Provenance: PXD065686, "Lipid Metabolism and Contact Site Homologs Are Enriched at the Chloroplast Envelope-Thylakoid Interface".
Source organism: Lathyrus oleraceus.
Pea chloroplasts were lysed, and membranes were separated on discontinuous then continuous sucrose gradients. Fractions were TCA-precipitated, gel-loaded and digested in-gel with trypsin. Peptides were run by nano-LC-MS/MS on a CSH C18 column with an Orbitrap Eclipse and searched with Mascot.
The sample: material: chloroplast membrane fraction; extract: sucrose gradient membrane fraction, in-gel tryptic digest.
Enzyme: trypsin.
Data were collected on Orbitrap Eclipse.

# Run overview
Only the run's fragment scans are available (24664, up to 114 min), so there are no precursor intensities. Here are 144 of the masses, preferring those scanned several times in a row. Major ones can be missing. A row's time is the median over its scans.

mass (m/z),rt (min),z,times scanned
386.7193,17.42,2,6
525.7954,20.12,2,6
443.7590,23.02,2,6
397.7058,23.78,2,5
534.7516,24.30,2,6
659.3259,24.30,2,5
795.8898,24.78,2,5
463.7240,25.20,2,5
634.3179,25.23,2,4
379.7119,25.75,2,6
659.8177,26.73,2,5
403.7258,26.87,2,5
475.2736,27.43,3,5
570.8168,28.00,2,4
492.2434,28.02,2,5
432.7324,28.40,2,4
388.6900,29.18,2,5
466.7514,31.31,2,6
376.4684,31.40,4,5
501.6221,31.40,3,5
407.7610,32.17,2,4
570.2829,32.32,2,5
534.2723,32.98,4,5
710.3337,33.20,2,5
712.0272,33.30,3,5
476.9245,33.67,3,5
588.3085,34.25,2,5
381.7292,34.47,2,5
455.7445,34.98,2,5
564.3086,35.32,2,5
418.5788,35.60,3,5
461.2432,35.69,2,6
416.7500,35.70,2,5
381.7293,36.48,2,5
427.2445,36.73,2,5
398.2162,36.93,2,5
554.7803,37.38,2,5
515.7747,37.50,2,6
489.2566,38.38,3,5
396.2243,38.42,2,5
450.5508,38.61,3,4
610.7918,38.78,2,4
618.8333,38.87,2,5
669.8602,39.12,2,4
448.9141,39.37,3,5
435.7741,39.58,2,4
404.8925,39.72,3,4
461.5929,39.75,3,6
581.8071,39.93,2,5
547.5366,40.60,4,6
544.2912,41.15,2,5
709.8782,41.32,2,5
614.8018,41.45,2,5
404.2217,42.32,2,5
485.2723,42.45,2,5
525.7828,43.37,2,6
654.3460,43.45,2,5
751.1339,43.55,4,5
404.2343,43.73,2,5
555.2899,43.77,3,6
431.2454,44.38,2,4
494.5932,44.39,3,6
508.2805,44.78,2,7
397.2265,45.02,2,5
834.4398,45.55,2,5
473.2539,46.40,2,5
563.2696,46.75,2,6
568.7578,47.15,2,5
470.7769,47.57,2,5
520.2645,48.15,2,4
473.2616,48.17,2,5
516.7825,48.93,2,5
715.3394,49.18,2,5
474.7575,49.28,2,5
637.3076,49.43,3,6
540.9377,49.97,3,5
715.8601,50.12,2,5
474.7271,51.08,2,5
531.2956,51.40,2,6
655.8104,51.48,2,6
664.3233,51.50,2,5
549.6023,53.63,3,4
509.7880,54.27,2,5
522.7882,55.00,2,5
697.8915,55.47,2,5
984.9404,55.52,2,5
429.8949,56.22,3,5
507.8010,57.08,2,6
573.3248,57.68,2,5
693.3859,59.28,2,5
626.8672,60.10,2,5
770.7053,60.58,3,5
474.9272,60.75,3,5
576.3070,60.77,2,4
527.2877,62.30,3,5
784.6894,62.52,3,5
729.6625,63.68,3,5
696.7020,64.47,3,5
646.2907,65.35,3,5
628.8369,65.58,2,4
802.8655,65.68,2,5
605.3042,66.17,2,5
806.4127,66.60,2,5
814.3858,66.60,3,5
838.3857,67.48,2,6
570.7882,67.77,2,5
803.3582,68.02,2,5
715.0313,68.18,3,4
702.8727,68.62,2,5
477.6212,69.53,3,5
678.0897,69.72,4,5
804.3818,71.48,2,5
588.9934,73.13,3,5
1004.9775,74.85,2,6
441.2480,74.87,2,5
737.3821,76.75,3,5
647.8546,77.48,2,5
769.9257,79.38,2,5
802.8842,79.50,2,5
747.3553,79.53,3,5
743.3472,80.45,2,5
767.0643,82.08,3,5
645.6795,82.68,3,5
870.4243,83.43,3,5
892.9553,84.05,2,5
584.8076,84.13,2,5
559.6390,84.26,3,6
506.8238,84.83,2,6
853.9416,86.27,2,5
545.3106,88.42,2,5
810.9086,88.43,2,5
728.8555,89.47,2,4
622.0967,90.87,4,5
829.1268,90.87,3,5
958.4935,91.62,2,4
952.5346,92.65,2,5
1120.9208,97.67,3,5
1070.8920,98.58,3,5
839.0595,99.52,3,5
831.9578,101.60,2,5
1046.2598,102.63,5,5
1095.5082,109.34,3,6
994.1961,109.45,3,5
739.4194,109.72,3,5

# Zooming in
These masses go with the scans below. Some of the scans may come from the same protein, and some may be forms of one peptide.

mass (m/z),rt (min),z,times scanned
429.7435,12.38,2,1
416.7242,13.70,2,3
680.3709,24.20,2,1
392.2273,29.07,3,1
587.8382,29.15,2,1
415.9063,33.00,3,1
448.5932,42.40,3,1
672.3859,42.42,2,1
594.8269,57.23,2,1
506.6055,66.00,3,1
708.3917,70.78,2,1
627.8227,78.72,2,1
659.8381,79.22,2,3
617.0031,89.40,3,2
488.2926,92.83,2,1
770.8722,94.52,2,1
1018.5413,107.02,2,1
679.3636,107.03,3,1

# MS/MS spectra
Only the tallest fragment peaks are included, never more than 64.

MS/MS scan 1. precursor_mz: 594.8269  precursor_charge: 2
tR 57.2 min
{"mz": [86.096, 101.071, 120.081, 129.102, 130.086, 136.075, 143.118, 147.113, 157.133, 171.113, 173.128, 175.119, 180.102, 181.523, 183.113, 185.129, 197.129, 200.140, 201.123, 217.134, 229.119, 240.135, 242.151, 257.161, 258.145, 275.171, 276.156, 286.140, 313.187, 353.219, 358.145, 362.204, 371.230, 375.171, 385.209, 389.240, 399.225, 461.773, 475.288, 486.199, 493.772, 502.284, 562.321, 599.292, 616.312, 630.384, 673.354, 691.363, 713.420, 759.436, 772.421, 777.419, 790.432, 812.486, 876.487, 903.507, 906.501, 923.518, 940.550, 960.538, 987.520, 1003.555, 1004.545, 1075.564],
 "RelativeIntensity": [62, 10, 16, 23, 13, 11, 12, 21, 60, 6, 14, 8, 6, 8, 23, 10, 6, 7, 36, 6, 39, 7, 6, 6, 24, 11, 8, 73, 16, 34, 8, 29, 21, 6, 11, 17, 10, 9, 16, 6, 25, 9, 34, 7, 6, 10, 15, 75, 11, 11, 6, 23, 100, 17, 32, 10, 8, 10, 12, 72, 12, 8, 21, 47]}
Fragment matches: y1 +K (147.113); y2 +Q (275.171); y3 +S (362.204); y4 +L (475.288); y5 +S (562.321); y6 +E (691.363); y7 +V (790.432); y9 +GL (960.538); y10 +N[+0.9840] (1075.564); b2 +IN[+0.9840] (229.119); b3 +G (286.140); b4 +L (399.225); y1-H2O (129.102); y1-NH3 (130.086); y2-H2O (257.161); y6-H2O (673.354); y7-H2O (772.421); a2 (201.123); a3 (258.145); a4 (371.230); int GL-CO (143.118); int GL (171.113); int N[+0.9840]GLV (385.209); immonium L/I (86.096); immonium Q (101.071)
Putative IDs:
* IN[+0.9840]GLVESLSQK	99%
Protein: Variant 2, ABC transporter G member 7 (KIW84_065945, A0A9D5AB04)

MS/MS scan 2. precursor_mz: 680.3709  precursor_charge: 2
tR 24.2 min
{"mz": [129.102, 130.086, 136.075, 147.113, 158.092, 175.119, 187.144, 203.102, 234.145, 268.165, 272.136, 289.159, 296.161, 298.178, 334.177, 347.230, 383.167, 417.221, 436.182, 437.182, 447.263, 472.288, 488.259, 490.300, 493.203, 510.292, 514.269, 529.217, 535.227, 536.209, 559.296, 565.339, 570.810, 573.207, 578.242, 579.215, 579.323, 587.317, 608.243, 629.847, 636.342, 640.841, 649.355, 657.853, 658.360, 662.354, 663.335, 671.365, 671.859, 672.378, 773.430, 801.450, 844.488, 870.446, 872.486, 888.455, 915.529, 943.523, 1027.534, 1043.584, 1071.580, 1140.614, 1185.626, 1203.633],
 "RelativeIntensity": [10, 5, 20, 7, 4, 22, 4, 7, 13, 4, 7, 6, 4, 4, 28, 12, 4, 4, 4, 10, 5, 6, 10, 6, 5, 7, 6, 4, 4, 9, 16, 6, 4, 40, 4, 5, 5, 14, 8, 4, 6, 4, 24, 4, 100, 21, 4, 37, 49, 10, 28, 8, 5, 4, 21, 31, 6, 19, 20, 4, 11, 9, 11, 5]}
Fragment matches: y1 +R (175.119); y2 +N (289.159); y3 +Q (417.221); y4 +A (488.259); y5 +A (559.296); y6 +L (672.378); y7 +T (773.430); y8 +D (888.455); y10²⁺ +IR (579.323); y11²⁺ +T (629.847); b2 +TT (203.102); b4 +IR (472.288); b5 +D (587.317); b7 +TL (801.450); b8 +A (872.486); b9 +A (943.523); b10 +Q (1071.580); b11 +N (1185.626); y1-NH3 (158.092); y2-NH3 (272.136); y8-H2O (870.446); y9-NH3 (1027.534); y9-NH3²⁺ (514.269); y10-NH3 (1140.614); y10-NH3²⁺ (570.810); b3-H2O (298.178); a8 (844.488); a9 (915.529); a10 (1043.584); precursor-H2O²⁺ (671.365); precursor-NH3²⁺ (671.859)
Putative IDs:
* TTIRDTLAAQNR	99%
Protein: Variant 2, ABC transporter G member 7 (KIW84_065945, A0A9D5AB04)

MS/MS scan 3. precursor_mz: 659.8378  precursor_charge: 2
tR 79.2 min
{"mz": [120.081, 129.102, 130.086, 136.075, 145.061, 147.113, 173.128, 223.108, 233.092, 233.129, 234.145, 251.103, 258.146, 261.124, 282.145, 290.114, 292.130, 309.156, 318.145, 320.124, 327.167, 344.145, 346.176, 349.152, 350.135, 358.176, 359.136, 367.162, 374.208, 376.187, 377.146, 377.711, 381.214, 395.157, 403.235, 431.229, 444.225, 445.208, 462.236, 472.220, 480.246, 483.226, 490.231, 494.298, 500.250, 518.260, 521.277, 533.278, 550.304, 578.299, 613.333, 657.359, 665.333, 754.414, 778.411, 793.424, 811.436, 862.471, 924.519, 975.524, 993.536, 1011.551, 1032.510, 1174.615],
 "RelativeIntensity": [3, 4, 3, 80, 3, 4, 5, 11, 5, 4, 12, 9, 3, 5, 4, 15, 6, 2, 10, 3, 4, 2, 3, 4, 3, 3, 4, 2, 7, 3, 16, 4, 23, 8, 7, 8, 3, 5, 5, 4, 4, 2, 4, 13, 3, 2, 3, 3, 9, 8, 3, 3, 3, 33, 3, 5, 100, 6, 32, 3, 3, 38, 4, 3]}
Fragment matches: y1 +K (147.113); y2 +S (234.145); y3 +F (381.214); y4 +L (494.298); y5 +Y (657.359); y6 +P (754.414); y6²⁺ (377.711); y7 +G (811.436); y8 +L (924.519); y9 +S (1011.551); y10 +Y (1174.615); b2 +GS (145.061); b4 +YS (395.157); y1-H2O (129.102); y1-NH3 (130.086); y7-H2O (793.424); y9-H2O (993.536); b3-H2O (290.114); b4-H2O (377.146); b5-H2O (490.231); a4 (367.162); int SY-CO (223.108); int SY-H2O (233.092); int PY-CO (233.129); int SY (251.103); int SLG (258.146); int PY (261.124); int GPY (318.145); int PYL (374.208); int LGPY (431.229); int PYLF (521.277); immonium F (120.081); immonium Y (136.075)
Putative IDs:
* GSYSLGPYLFSK	99%
Protein: Variant 2, ABC transporter G member 7 (KIW84_065945, A0A9D5AB04)

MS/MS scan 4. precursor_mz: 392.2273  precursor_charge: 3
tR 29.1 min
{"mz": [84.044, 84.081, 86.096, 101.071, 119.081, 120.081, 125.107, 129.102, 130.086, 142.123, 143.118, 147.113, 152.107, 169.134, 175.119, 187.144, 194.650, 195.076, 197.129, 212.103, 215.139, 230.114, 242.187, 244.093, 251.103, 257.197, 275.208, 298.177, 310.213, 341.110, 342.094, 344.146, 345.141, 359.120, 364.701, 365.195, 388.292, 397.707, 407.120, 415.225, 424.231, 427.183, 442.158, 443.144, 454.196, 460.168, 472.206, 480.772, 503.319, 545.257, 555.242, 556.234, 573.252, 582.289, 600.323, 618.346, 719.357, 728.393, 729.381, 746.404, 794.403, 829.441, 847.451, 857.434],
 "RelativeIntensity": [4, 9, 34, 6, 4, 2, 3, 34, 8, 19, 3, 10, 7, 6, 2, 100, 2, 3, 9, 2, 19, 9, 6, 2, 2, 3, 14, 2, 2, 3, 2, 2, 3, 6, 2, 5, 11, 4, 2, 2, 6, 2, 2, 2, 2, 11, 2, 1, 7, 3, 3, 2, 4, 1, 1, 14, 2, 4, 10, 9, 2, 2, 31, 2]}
Fragment matches: y1 +K (147.113); y2 +K (275.208); y3 +L (388.292); y3²⁺ (194.650); y4 +D (503.319); y5 +D (618.346); y6 +Q (746.404); y7 +T (847.451); y7²⁺ (424.231); y8²⁺ +L (480.772); b2 +IT (215.139); y1-H2O (129.102); y1-NH3 (130.086); y2-H2O (257.197); y6-H2O (728.393); y6-NH3 (729.381); y6-H2O²⁺ (364.701); y6-NH3²⁺ (365.195); y7-H2O (829.441); y7-H2O²⁺ (415.225); b2-H2O (197.129); b3-H2O (310.213); a2 (187.144); int TQ-H2O (212.103); int TQ (230.114); int LK (242.187); int QD (244.093); int DDL (344.146); int TQD (345.141); int QDD (359.120); int TQDD (460.168); int QDDL (472.206); immonium Q-NH3 (84.044); immonium K-NH3 (84.081); immonium L/I (86.096); immonium Q (101.071)
Putative IDs:
* ITLTQDDLKK	99%
Protein: ribose-5-phosphate isomerase (KIW84_071680, A0A9D4VLC4)

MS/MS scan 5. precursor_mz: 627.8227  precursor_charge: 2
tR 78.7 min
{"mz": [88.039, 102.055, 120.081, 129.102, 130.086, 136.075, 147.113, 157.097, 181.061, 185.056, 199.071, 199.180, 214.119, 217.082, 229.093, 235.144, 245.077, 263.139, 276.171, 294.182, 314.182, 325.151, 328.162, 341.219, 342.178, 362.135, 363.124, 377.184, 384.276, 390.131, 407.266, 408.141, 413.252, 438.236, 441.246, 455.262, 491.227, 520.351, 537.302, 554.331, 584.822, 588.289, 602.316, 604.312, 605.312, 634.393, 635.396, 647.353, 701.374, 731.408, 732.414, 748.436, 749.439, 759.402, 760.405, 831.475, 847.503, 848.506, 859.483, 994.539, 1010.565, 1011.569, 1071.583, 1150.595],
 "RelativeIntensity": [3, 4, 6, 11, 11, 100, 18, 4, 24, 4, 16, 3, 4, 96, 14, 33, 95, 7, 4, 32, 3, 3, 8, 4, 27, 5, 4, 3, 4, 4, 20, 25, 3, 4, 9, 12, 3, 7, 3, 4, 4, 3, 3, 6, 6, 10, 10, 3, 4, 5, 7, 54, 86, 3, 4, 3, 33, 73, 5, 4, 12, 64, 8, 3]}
Fragment matches: y1 +K (147.113); y2 +F (294.182); y3 +L (407.266); y4 +L (520.351); y5 +N (634.393); y6 +N (748.436); y7 +V (847.503); y8 +Y (1010.565); b2 +DE (245.077); b3 +Y (408.141); y1-H2O (129.102); y1-NH3 (130.086); y2-H2O (276.171); y6-NH3 (731.408); b3-H2O (390.131); a1 (88.039); a2 (217.082); int VN (214.119); int NN (229.093); int YV-CO (235.144); int YV (263.139); int VNN (328.162); int NLL (341.219); int NNL (342.178); int YVN (377.184); int VNNL (441.246); int NNLL (455.262); int YVNN (491.227); immonium E (102.055); immonium F (120.081); immonium Y (136.075)
Putative IDs:
* DEYVNNLLFK	99%
Protein: Variant 2, ABC transporter G member 7 (KIW84_065945, A0A9D5AB04)

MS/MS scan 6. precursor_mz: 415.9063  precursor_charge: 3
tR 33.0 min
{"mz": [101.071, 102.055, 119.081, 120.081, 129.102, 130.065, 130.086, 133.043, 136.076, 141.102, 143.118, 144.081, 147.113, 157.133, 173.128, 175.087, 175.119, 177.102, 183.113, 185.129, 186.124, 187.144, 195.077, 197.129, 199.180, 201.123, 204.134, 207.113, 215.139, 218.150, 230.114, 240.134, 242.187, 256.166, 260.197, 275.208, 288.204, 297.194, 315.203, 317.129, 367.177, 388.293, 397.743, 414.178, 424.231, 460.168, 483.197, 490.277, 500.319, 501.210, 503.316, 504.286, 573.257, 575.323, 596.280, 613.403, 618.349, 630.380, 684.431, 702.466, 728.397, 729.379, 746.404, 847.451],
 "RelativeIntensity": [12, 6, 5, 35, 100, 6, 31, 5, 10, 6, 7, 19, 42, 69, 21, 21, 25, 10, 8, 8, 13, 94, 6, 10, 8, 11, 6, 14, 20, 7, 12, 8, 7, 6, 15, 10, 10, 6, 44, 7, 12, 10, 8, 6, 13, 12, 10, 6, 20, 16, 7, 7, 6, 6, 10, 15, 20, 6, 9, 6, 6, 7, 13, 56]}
Compared with scan 4, this peptide measures about 71.04 Da heavier. Shared peaks include that scan's y1, y2, y3, y4, y5, y6, y7 and y7²⁺.
Fragment matches: y1 +K (147.113); y2 +K (275.208); y3 +L (388.293); y4 +D (503.316); y5 +D (618.349); y6 +Q (746.404); y7 +T (847.451); y7²⁺ (424.231); b2 +AI (185.129); y1-H2O (129.102); y1-NH3 (130.086); y6-H2O (728.397); y6-NH3 (729.379); a2 (157.133); int TQDD (460.168); immonium Q (101.071)
Putative IDs:
* AITLTQDDLKK	99%
Protein: ribose-5-phosphate isomerase (KIW84_071680, A0A9D4VLC4)

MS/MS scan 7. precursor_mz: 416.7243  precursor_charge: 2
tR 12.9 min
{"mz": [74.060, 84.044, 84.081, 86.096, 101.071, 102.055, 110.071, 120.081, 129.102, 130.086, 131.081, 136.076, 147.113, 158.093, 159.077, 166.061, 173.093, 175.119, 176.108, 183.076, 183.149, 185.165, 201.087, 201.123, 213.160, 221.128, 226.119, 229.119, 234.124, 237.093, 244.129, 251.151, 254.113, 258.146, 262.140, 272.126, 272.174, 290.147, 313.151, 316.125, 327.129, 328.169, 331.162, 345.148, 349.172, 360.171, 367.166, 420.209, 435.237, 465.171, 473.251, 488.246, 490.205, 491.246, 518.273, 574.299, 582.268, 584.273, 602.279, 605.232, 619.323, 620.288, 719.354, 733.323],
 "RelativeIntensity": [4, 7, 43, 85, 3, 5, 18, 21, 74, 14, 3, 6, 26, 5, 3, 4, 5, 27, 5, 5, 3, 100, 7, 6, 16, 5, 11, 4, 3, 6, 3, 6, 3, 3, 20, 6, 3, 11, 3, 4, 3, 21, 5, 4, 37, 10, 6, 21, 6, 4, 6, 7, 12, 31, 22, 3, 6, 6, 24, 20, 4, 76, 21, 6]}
Fragment matches: y1 +K (147.113); y2 +D (262.140); y3 +S (349.172); y4 +A (420.209); y5 +A (491.246); y6 +E (620.288); y7 +V (719.354); b2 +LV (213.160); y1-H2O (129.102); y1-NH3 (130.086); y2-H2O (244.129); y3-H2O (331.162); y6-H2O (602.279); a2 (185.165); int AS-CO (131.081); int AS (159.077); int EA-CO (173.093); int EA-H2O (183.076); int EA (201.087); int VE-CO (201.123); int VE (229.119); int EAA-H2O (254.113); int EAA (272.126); immonium E-H2O (84.044); immonium K-NH3 (84.081); immonium L/I (86.096); immonium E (102.055)
Putative IDs:
* LVEAASDK	99%
Protein: ribose-5-phosphate isomerase (KIW84_071680, A0A9D4VLC4)

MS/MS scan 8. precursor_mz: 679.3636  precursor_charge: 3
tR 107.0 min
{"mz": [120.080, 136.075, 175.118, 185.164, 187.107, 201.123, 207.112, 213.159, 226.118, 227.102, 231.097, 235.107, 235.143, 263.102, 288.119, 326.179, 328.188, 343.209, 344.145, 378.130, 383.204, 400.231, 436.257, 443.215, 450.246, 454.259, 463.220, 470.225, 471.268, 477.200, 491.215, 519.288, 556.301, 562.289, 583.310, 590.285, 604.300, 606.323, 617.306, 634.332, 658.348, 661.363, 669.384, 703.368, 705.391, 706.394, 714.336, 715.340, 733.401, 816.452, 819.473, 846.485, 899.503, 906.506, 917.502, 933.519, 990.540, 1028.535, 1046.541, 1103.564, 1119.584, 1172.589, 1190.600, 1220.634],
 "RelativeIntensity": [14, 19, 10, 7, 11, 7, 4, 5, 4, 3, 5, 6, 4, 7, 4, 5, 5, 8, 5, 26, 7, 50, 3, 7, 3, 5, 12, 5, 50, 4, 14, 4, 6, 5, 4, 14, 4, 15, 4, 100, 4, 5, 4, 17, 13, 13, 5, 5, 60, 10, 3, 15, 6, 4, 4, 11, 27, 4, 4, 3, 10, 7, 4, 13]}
Fragment matches: y1 +R (175.118); y3 +PA (343.209); y4 +G (400.231); y5 +A (471.268); y6 +Y (634.332); y7 +V (733.401); y8 +L (846.485); y9 +S (933.519); y10 +G (990.540); y11 +E (1119.584); y12 +T (1220.634); b2 +FD (263.102); b3 +D (378.130); b4 +I (491.215); b5 +V (590.285); b6 +L (703.368); b7 +L (816.452); b8 +T (917.502); b9 +E (1046.541); b10 +G (1103.564); b11 +S (1190.600); y3-NH3 (326.179); y4-NH3 (383.204); y6-NH3 (617.306); b9-H2O (1028.535); b11-H2O (1172.589); a2 (235.107); a4 (463.220); a5 (562.289); int IV-CO (185.164); int SL (201.123); int IV (213.159); int AGP (226.118); int TE (231.097); int TEG (288.119); int DIV (328.188); int DDI (344.145); int DDIV (443.215); immonium F (120.080); immonium Y (136.075)
Putative IDs:
* FDDIVLLTEGSLVYAGPAR	99%
Protein: Variant 2, ABC transporter G member 7 (KIW84_065945, A0A9D5AB04)

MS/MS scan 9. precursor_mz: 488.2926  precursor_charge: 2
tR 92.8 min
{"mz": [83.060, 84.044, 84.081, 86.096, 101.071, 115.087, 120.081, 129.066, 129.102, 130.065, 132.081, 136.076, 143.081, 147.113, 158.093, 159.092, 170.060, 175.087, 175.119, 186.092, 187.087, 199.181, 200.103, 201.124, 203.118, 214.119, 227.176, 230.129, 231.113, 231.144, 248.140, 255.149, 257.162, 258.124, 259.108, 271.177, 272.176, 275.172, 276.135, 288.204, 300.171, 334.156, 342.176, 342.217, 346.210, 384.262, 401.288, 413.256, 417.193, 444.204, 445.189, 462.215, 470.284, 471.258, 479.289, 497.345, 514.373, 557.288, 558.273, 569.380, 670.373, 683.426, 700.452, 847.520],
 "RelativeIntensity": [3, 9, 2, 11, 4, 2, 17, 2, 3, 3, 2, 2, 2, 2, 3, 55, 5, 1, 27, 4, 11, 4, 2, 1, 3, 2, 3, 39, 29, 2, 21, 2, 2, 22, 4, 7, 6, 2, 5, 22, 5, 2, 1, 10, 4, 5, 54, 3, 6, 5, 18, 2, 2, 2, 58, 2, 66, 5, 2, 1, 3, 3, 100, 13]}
Fragment matches: y1 +R (175.119); y2 +L (288.204); y3 +L (401.288); y4 +L (514.373); y5 +W (700.452); y6 +F (847.520); b2 +QF (276.135); b3 +W (462.215); y1-NH3 (158.093); y2-NH3 (271.177); y3-NH3 (384.262); y4-NH3 (497.345); y5-NH3 (683.426); y5-NH3²⁺ (342.217); b2-H2O (258.124); b2-NH3 (259.108); b3-H2O (444.204); b3-NH3 (445.189); b4-H2O (557.288); b4-NH3 (558.273); b5-H2O (670.373); a1 (101.071); a2 (248.140); precursor-H2O²⁺ (479.289); int LL-CO (199.181); int LL (227.176); int WL-CO (272.176); int WL (300.171); int FW (334.156); int WLL (413.256); immonium Q-NH3 (84.044); immonium L/I (86.096); immonium F (120.081); immonium W (159.092)
Putative IDs:
* QFWLLLR	99%
Protein: Variant 2, ABC transporter G member 7 (KIW84_065945, A0A9D5AB04)

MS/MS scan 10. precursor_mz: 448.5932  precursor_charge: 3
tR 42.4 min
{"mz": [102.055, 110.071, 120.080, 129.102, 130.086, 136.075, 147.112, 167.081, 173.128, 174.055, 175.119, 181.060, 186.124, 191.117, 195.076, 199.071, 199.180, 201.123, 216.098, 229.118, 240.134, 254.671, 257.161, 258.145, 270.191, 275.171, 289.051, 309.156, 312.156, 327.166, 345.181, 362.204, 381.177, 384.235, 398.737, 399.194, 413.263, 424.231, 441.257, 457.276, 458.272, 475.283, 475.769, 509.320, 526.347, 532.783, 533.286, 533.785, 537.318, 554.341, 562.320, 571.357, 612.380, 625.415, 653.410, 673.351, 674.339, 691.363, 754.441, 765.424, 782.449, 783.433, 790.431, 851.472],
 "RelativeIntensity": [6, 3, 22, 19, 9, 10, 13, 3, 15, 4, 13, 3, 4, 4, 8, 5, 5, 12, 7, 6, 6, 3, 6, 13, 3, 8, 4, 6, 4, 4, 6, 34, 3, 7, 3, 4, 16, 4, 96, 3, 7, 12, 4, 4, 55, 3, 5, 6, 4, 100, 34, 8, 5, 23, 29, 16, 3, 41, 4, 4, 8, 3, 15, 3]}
Against scan 1, the neutral mass is about 155.12 Da heavier. Recurring here: that scan's y1, y2, y3, y4, y5, y6 and y7. Moved by the same mass: scan 1's b2 to 384.235 (b3 here), b3 to 441.257 (b4 here), b4 to 554.341 (b5 here).
Fragment matches: y1 +K (147.112); y2 +Q (275.171); y3 +S (362.204); y4 +L (475.283); y5 +S (562.320); y6 +E (691.363); y7 +V (790.431); b2 +RI (270.191); b3 +N (384.235); b4 +G (441.257); b5 +L (554.341); b6 +V (653.410); b7 +E (782.449); y1-H2O (129.102); y1-NH3 (130.086); y2-H2O (257.161); y2-NH3 (258.145); y3-NH3 (345.181); y4-H2O (457.276); y6-H2O (673.351); y6-NH3 (674.339); b4-NH3 (424.231); b5-NH3 (537.318); b7-NH3 (765.424); b8-H2O (851.472); a4 (413.263); a5 (526.347); a6 (625.415); int SL-CO (173.128); int SL (201.123); int SQ (216.098); int VE (229.118); immonium E (102.055)
Putative IDs:
* RINGLVESLSQK	99%
Protein: Variant 2, ABC transporter G member 7 (KIW84_065945, A0A9D5AB04)

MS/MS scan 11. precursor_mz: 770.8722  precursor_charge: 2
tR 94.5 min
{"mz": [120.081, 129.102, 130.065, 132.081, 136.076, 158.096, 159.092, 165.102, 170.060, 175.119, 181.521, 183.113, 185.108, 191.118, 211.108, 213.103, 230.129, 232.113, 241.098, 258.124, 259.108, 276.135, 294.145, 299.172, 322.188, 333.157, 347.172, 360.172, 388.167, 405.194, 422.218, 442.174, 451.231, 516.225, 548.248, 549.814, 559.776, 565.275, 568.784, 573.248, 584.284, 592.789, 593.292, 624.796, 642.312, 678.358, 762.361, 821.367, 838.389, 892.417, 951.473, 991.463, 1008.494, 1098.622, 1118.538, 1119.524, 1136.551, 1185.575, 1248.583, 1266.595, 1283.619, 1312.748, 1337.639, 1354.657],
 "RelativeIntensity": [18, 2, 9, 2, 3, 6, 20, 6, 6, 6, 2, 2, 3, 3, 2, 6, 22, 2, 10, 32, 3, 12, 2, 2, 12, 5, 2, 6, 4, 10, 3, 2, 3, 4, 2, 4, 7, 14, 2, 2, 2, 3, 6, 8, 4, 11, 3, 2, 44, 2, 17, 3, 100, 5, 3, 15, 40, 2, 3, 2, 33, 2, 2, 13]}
Fragment matches: y1 +R (175.119); y2 +F (322.188); y3 +E (451.231); y4 +N (565.275); y5 +I (678.358); y6 +C[+57.0215] (838.389); y7 +L (951.473); y8 +G (1008.494); y9 +Q (1136.551); y9²⁺ (568.784); y10 +F (1283.619); y10²⁺ (642.312); y11 +A (1354.657); b2 +WA (258.124); b3 +F (405.194); y4-NH3 (548.248); y6-NH3 (821.367); y8-NH3 (991.463); y9-H2O (1118.538); y9-NH3 (1119.524); y9-H2O²⁺ (559.776); y10-NH3 (1266.595); y11-NH3 (1337.639); b4-NH3 (516.225); b5-NH3 (573.248); a2 (230.129); precursor-NH3²⁺ (762.361); int FQ (276.135); int QGL (299.172); int FQG (333.157); int AFQ (347.172); int C[+57.0215]IN (388.167); immonium F (120.081); immonium W (159.092)
Putative IDs:
* WAFQGLC[+57.0215]INEFR	99%
Protein: Variant 2, ABC transporter G member 7 (KIW84_065945, A0A9D5AB04)

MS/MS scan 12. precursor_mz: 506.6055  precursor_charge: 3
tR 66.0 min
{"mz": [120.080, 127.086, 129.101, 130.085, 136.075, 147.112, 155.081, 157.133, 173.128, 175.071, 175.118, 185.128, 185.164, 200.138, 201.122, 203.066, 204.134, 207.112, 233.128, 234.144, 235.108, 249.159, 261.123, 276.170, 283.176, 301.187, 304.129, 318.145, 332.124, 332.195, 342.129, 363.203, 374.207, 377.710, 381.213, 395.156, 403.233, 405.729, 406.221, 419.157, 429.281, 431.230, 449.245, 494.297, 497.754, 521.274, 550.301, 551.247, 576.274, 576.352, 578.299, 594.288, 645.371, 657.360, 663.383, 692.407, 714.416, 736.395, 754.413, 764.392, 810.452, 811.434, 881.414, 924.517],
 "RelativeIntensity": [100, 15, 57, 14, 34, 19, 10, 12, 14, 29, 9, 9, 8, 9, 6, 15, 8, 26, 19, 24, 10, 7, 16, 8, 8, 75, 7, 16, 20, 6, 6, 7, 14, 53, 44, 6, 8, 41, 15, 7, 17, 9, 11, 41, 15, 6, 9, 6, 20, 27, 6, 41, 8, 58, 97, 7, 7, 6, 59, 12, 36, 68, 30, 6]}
Relative to scan 3, this peptide measures about 199.13 Da heavier. Shared peaks include that scan's y2, y3, y4, y5, y6, y6²⁺, y7 and y8. Shifted by that mass: that scan's b4 to 594.288 (b6 here).
Fragment matches: y1 +K (147.112); y2 +S (234.144); y3 +F (381.213); y4 +L (494.297); y5 +Y (657.360); y6 +P (754.413); y6²⁺ (377.710); y7 +G (811.434); y7²⁺ (406.221); y8 +L (924.517); b2 +AK (200.138); b6 (594.288); b8 +LG (764.392); b9²⁺ +P (431.230); y1-H2O (129.101); y1-NH3 (130.085); y3-H2O (363.203); y6-H2O (736.395); b3-H2O²⁺ (120.080); b6-H2O (576.274); int GP-CO (127.086); int GP (155.081); int SL-CO (173.128); int SL (201.122); int FS-CO (207.112); int PY-CO (233.128); int FS (235.108); int PY (261.123); int GPY (318.145); int PYL (374.207); int GSYS (395.156); int PYLF (521.274); immonium Y (136.075)
Putative IDs:
* AKGSYSLGPYLFSK	99%
Protein: Variant 2, ABC transporter G member 7 (KIW84_065945, A0A9D5AB04)

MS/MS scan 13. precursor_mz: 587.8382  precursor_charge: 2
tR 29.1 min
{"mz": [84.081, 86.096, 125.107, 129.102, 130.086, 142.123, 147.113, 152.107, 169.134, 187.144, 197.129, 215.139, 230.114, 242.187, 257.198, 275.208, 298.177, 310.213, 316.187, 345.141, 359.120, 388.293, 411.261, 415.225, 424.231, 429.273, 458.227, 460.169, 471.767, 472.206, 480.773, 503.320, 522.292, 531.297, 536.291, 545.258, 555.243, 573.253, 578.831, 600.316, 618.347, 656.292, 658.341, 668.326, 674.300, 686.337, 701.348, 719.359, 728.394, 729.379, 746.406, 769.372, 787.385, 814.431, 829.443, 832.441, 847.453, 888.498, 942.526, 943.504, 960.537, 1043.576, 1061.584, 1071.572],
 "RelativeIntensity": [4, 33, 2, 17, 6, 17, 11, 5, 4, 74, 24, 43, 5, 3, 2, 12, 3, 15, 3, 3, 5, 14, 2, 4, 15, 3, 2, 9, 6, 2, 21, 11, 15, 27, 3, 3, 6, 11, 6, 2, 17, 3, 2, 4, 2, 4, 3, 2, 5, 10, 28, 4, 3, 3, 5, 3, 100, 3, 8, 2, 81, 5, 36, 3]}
Same neutral mass as scan 4, in a different charge state and at about the same time. Recurring here: that scan's y2, y3, y4, y5, y6, y7, y7²⁺ and y8²⁺.
Fragment matches: y1 +K (147.113); y2 +K (275.208); y3 +L (388.293); y4 +D (503.320); y5 +D (618.347); y6 +Q (746.406); y7 +T (847.453); y7²⁺ (424.231); y8 +L (960.537); y8²⁺ (480.773); y9 +T (1061.584); y9²⁺ (531.297); b2 +IT (215.139); b4 +LT (429.273); b7 +QDD (787.385); y1-H2O (129.102); y1-NH3 (130.086); y2-H2O (257.198); y6-H2O (728.394); y6-NH3 (729.379); y7-H2O (829.443); y7-H2O²⁺ (415.225); y8-H2O (942.526); y8-NH3 (943.504); y8-H2O²⁺ (471.767); y9-H2O (1043.576); y9-H2O²⁺ (522.292); b2-H2O (197.129); b3-H2O (310.213); b4-H2O (411.261); b7-H2O (769.372); a2 (187.144); precursor-H2O²⁺ (578.831); int TQ (230.114); int LK (242.187); int TLT-H2O (298.177); int TLT (316.187); int TQD (345.141); int QDD (359.120); int LTQD (458.227); int TQDD (460.169); int QDDL (472.206); immonium K-NH3 (84.081); immonium L/I (86.096)
Putative IDs:
* ITLTQDDLKK	99%
Protein: ribose-5-phosphate isomerase (KIW84_071680, A0A9D4VLC4)

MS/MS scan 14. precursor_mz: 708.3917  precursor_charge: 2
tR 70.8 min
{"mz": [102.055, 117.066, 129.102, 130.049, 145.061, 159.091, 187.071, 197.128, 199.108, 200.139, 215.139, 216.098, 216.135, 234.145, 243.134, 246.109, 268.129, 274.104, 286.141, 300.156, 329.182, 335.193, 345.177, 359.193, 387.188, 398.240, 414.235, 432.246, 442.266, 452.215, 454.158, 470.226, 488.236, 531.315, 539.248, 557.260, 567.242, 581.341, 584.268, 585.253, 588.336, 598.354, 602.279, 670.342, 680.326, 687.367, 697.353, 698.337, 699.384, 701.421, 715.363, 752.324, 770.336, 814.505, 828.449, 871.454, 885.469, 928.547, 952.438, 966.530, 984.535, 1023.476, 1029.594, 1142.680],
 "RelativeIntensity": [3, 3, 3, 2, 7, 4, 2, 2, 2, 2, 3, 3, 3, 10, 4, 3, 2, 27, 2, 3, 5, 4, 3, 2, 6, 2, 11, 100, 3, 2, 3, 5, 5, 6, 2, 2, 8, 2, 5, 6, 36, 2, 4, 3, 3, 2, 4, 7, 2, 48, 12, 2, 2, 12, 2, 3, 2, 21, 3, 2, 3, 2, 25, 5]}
Fragment matches: y2 +SK (234.145); y3 +T (335.193); y4 +P (432.246); y5 +V (531.315); y6 +G (588.336); y7 +I (701.421); y8 +I (814.505); y9 +N (928.547); y10 +T (1029.594); y11 +L (1142.680); b2 +SG (145.061); b3 +E (274.104); b4 +L (387.188); b5 +T (488.236); b6 +N (602.279); b7 +I (715.363); b8 +I (828.449); b9 +G (885.469); b10 +V (984.535); y1-H2O (129.102); y2-H2O (216.135); y4-H2O (414.235); b5-H2O (470.226); b6-H2O (584.268); b6-NH3 (585.253); b7-H2O (697.353); b7-NH3 (698.337); b10-H2O (966.530); a2 (117.066); a3 (246.109); a4 (359.193); a7 (687.367); precursor-H2O²⁺ (699.384); int GE (187.071); int VP (197.128); int PT (199.108); int LT (215.139); int TN (216.098); int EL (243.134); int PTS-H2O (268.129); int PTS (286.141); int GEL (300.156); int LTN (329.182); int NIIG (398.240); int LTNI (442.266); immonium E (102.055)
Putative IDs:
* SGELTNIIGVPTSK	99%
Protein: ribose-5-phosphate isomerase (KIW84_071680, A0A9D4VLC4)

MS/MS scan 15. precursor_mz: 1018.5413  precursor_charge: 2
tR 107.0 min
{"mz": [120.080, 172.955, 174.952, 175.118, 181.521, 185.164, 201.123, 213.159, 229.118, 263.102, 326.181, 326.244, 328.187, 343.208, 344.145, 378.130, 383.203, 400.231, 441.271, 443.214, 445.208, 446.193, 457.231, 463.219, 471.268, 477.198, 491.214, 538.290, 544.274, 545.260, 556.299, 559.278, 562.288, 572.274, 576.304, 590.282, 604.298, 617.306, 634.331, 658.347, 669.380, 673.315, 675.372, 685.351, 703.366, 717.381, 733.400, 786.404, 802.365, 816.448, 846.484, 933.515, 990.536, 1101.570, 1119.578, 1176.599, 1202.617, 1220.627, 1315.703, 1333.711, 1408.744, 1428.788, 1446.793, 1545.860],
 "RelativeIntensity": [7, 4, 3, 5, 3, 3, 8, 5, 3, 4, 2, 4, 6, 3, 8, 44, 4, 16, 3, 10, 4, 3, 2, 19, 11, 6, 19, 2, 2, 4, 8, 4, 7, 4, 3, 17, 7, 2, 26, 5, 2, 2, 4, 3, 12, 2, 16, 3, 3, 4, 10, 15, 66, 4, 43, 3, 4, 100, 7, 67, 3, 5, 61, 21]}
The same neutral mass as scan 8, in a different charge state and at about the same time. The peaks in common include that scan's y5, y6, y7, y8, y9, y10, y11 and y12.
Fragment matches: y1 +R (175.118); y3 +PA (343.208); y4 +G (400.231); y5 +A (471.268); y6 +Y (634.331); y7 +V (733.400); y8 +L (846.484); y9 +S (933.515); y10 +G (990.536); y11 +E (1119.578); y12 +T (1220.627); y13 +L (1333.711); y14 +L (1446.793); y15 +V (1545.860); b2 +FD (263.102); b3 +D (378.130); b4 +I (491.214); b5 +V (590.282); b6 +L (703.366); b7 +L (816.448); y3-NH3 (326.181); y4-NH3 (383.203); y6-NH3 (617.306); y11-H2O (1101.570); y12-H2O (1202.617); y13-H2O (1315.703); y13-H2O²⁺ (658.347); y14-H2O (1428.788); b5-H2O (572.274); b6-H2O (685.351); a4 (463.219); a5 (562.288); a6 (675.372); int IV-CO (185.164); int SL (201.123); int IV (213.159); int DI (229.118); int IVL (326.244); int DIV (328.187); int DDI (344.145); int DIVL (441.271); int DDIV (443.214); immonium F (120.080)
Putative IDs:
* FDDIVLLTEGSLVYAGPAR	99%
Protein: Variant 2, ABC transporter G member 7 (KIW84_065945, A0A9D5AB04)

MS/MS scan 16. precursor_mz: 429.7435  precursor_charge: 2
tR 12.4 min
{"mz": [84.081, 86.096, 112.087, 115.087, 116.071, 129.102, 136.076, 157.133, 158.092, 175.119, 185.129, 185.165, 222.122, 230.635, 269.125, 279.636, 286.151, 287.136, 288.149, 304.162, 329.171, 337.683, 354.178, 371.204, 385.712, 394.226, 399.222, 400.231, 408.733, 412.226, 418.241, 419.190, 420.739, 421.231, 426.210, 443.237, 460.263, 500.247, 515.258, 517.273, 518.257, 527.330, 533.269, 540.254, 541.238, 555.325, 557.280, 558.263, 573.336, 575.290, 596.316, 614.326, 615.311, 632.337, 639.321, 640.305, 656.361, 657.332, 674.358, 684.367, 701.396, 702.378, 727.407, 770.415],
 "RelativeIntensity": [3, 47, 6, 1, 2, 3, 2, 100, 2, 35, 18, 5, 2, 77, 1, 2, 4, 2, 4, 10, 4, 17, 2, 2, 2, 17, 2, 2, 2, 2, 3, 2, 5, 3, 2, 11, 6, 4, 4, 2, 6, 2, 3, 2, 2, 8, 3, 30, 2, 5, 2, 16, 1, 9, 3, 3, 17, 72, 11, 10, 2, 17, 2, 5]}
Fragment matches: y1 +R (175.119); y2 +E (304.162); y3 +R (460.263); y4 +D (575.290); y4²⁺ (288.149); y5 +V (674.358); y5²⁺ (337.683); y6²⁺ +I (394.226); b2 +AI (185.129); b4 +VD (399.222); b5 +R (555.325); b6 +E (684.367); y1-NH3 (158.092); y2-H2O (286.151); y2-NH3 (287.136); y3-NH3 (443.237); y4-H2O (557.280); y4-NH3 (558.263); y4-NH3²⁺ (279.636); y5-NH3 (657.332); y5-NH3²⁺ (329.171); y6-NH3 (770.415); y6-NH3²⁺ (385.712); a2 (157.133); a5 (527.330); precursor-H2O²⁺ (420.739); precursor-NH3²⁺ (421.231); int VDR (371.204); int VDRE (500.247); immonium L/I (86.096); immonium R-NH3 (112.087)
Putative IDs:
* AIVDRER	99%
Protein: Variant 2, ABC transporter G member 7 (KIW84_065945, A0A9D5AB04)

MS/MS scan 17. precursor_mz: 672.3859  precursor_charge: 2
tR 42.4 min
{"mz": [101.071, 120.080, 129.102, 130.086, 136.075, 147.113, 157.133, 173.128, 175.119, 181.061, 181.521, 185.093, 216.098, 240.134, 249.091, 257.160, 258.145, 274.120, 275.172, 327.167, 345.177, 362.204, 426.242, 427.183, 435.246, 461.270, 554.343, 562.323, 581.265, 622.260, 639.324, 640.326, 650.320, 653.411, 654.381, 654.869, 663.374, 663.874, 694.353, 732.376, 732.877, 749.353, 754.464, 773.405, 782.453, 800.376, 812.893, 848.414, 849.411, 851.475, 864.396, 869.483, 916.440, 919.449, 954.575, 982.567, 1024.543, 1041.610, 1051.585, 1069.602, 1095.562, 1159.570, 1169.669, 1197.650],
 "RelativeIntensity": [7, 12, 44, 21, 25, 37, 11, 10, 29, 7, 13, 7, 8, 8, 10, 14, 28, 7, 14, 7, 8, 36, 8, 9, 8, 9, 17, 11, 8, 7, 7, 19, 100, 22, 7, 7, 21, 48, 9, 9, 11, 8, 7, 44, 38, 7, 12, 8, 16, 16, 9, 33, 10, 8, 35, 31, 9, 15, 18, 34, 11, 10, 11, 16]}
The same neutral mass as scan 10, in a different charge state and at about the same time. Shared peaks include that scan's b5, b6, b7, y1, y2, y3 and y5.
Fragment matches: y1 +K (147.113); y2 +Q (275.172); y3 +S (362.204); y5 +SL (562.323); b5 (554.343); b6 +V (653.411); b7 +E (782.453); b8 +S (869.483); b8²⁺ (435.246); b9 +L (982.567); b10 +S (1069.602); b11 +Q (1197.650); y1-H2O (129.102); y1-NH3 (130.086); y2-H2O (257.160); y2-NH3 (258.145); y3-NH3 (345.177); y7-NH3 (773.405); b8-H2O (851.475); b8-H2O²⁺ (426.242); b10-H2O (1051.585); a9 (954.575); a10 (1041.610); a11 (1169.669); precursor-H2O²⁺ (663.374); precursor-NH3²⁺ (663.874); int SQ (216.098); immonium Q (101.071)
Putative IDs:
* RINGLVESLSQK	99%
Protein: Variant 2, ABC transporter G member 7 (KIW84_065945, A0A9D5AB04)

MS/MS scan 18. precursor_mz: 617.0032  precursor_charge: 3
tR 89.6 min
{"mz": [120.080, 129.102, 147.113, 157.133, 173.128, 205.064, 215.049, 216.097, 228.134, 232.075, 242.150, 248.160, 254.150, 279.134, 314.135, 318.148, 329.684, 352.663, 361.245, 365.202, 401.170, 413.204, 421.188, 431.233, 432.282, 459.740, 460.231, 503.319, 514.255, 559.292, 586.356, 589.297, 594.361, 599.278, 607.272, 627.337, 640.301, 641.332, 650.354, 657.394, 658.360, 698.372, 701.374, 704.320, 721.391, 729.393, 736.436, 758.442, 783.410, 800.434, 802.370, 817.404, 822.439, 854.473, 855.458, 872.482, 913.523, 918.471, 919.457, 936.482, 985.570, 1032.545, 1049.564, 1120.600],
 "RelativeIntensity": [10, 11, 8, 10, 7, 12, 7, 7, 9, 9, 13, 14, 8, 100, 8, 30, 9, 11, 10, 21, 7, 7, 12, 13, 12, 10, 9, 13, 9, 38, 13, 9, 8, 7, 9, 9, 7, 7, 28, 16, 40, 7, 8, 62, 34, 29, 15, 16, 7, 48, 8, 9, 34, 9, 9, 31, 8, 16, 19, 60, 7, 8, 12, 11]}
Fragment matches: y1 +K (147.113); y2 +T (248.160); y3 +L (361.245); y4 +A (432.282); y5 +A (503.319); y6 +M[+15.9949] (650.354); y7 +A (721.391); y8 +T (822.439); y9 +N (936.482); y10 +I (1049.564); y11 +A (1120.600); b2 +M[+15.9949]G (205.064); b3 +L (318.148); b4 +L (431.233); b5 +Q (559.292); b6 +V (658.360); b7 +A (729.393); b8 +A (800.434); b9 +I (913.523); y1-H2O (129.102); y6-CH4SO (586.356); y7-CH4SO (657.394); y8-CH4SO (758.442); y9-CH4SO (872.482); y9-H2O (918.471); y9-NH3 (919.457); y9-H2O²⁺ (459.740); y9-NH3²⁺ (460.231); y10-CH4SO (985.570); y10-NH3 (1032.545); y14-NH3²⁺ (701.374); b3-CH4SO (254.150); b6-CH4SO (594.361); b6-NH3 (641.332); b8-CH4SO (736.436); b8-NH3 (783.410); int NT (216.097); int QV (228.134); int LQ (242.150)
Putative IDs:
* M[+15.9949]GLLQVAAINTAM[+15.9949]AALTK	99%
Protein: Variant 2, ABC transporter G member 7 (KIW84_065945, A0A9D5AB04)

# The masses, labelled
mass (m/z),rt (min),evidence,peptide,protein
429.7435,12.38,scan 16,AIVDRER,"Variant 2, ABC transporter G member 7 (A0A9D5AB04)"
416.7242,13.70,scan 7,LVEAASDK,ribose-5-phosphate isomerase (A0A9D4VLC4)
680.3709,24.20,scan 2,TTIRDTLAAQNR,"Variant 2, ABC transporter G member 7 (A0A9D5AB04)"
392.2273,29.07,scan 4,ITLTQDDLKK,ribose-5-phosphate isomerase (A0A9D4VLC4)
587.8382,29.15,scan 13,ITLTQDDLKK,ribose-5-phosphate isomerase (A0A9D4VLC4)
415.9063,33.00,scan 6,AITLTQDDLKK,ribose-5-phosphate isomerase (A0A9D4VLC4)
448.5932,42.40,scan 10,RINGLVESLSQK,"Variant 2, ABC transporter G member 7 (A0A9D5AB04)"
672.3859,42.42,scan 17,RINGLVESLSQK,"Variant 2, ABC transporter G member 7 (A0A9D5AB04)"
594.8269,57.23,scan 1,IN[+0.9840]GLVESLSQK,"Variant 2, ABC transporter G member 7 (A0A9D5AB04)"
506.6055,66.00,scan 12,AKGSYSLGPYLFSK,"Variant 2, ABC transporter G member 7 (A0A9D5AB04)"
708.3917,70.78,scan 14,SGELTNIIGVPTSK,ribose-5-phosphate isomerase (A0A9D4VLC4)
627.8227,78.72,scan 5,DEYVNNLLFK,"Variant 2, ABC transporter G member 7 (A0A9D5AB04)"
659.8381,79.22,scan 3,GSYSLGPYLFSK,"Variant 2, ABC transporter G member 7 (A0A9D5AB04)"
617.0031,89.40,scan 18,M[+15.9949]GLLQVAAINTAM[+15.9949]AALTK,"Variant 2, ABC transporter G member 7 (A0A9D5AB04)"
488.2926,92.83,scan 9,QFWLLLR,"Variant 2, ABC transporter G member 7 (A0A9D5AB04)"
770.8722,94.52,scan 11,WAFQGLC[+57.0215]INEFR,"Variant 2, ABC transporter G member 7 (A0A9D5AB04)"
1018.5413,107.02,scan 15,FDDIVLLTEGSLVYAGPAR,"Variant 2, ABC transporter G member 7 (A0A9D5AB04)"
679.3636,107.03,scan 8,FDDIVLLTEGSLVYAGPAR,"Variant 2, ABC transporter G member 7 (A0A9D5AB04)"

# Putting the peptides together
- Scans 1, 2, 3, 5, 8, 9, 10, 11, 12, 15, 16, 17 and 18: 11 peptides of Variant 2, ABC transporter G member 7 (KIW84_065945, A0A9D5AB04). These scans cover residues 280-289, 375-393, 437-448, 485-491, 536-553, 563-583, 685-696 and 723-734 of its 818 residues.
- Scans 4, 6, 7, 13 and 14: 4 peptides of ribose-5-phosphate isomerase (KIW84_071680, A0A9D4VLC4). These scans cover residues 44-54, 91-104 and 155-162 of its 280 residues.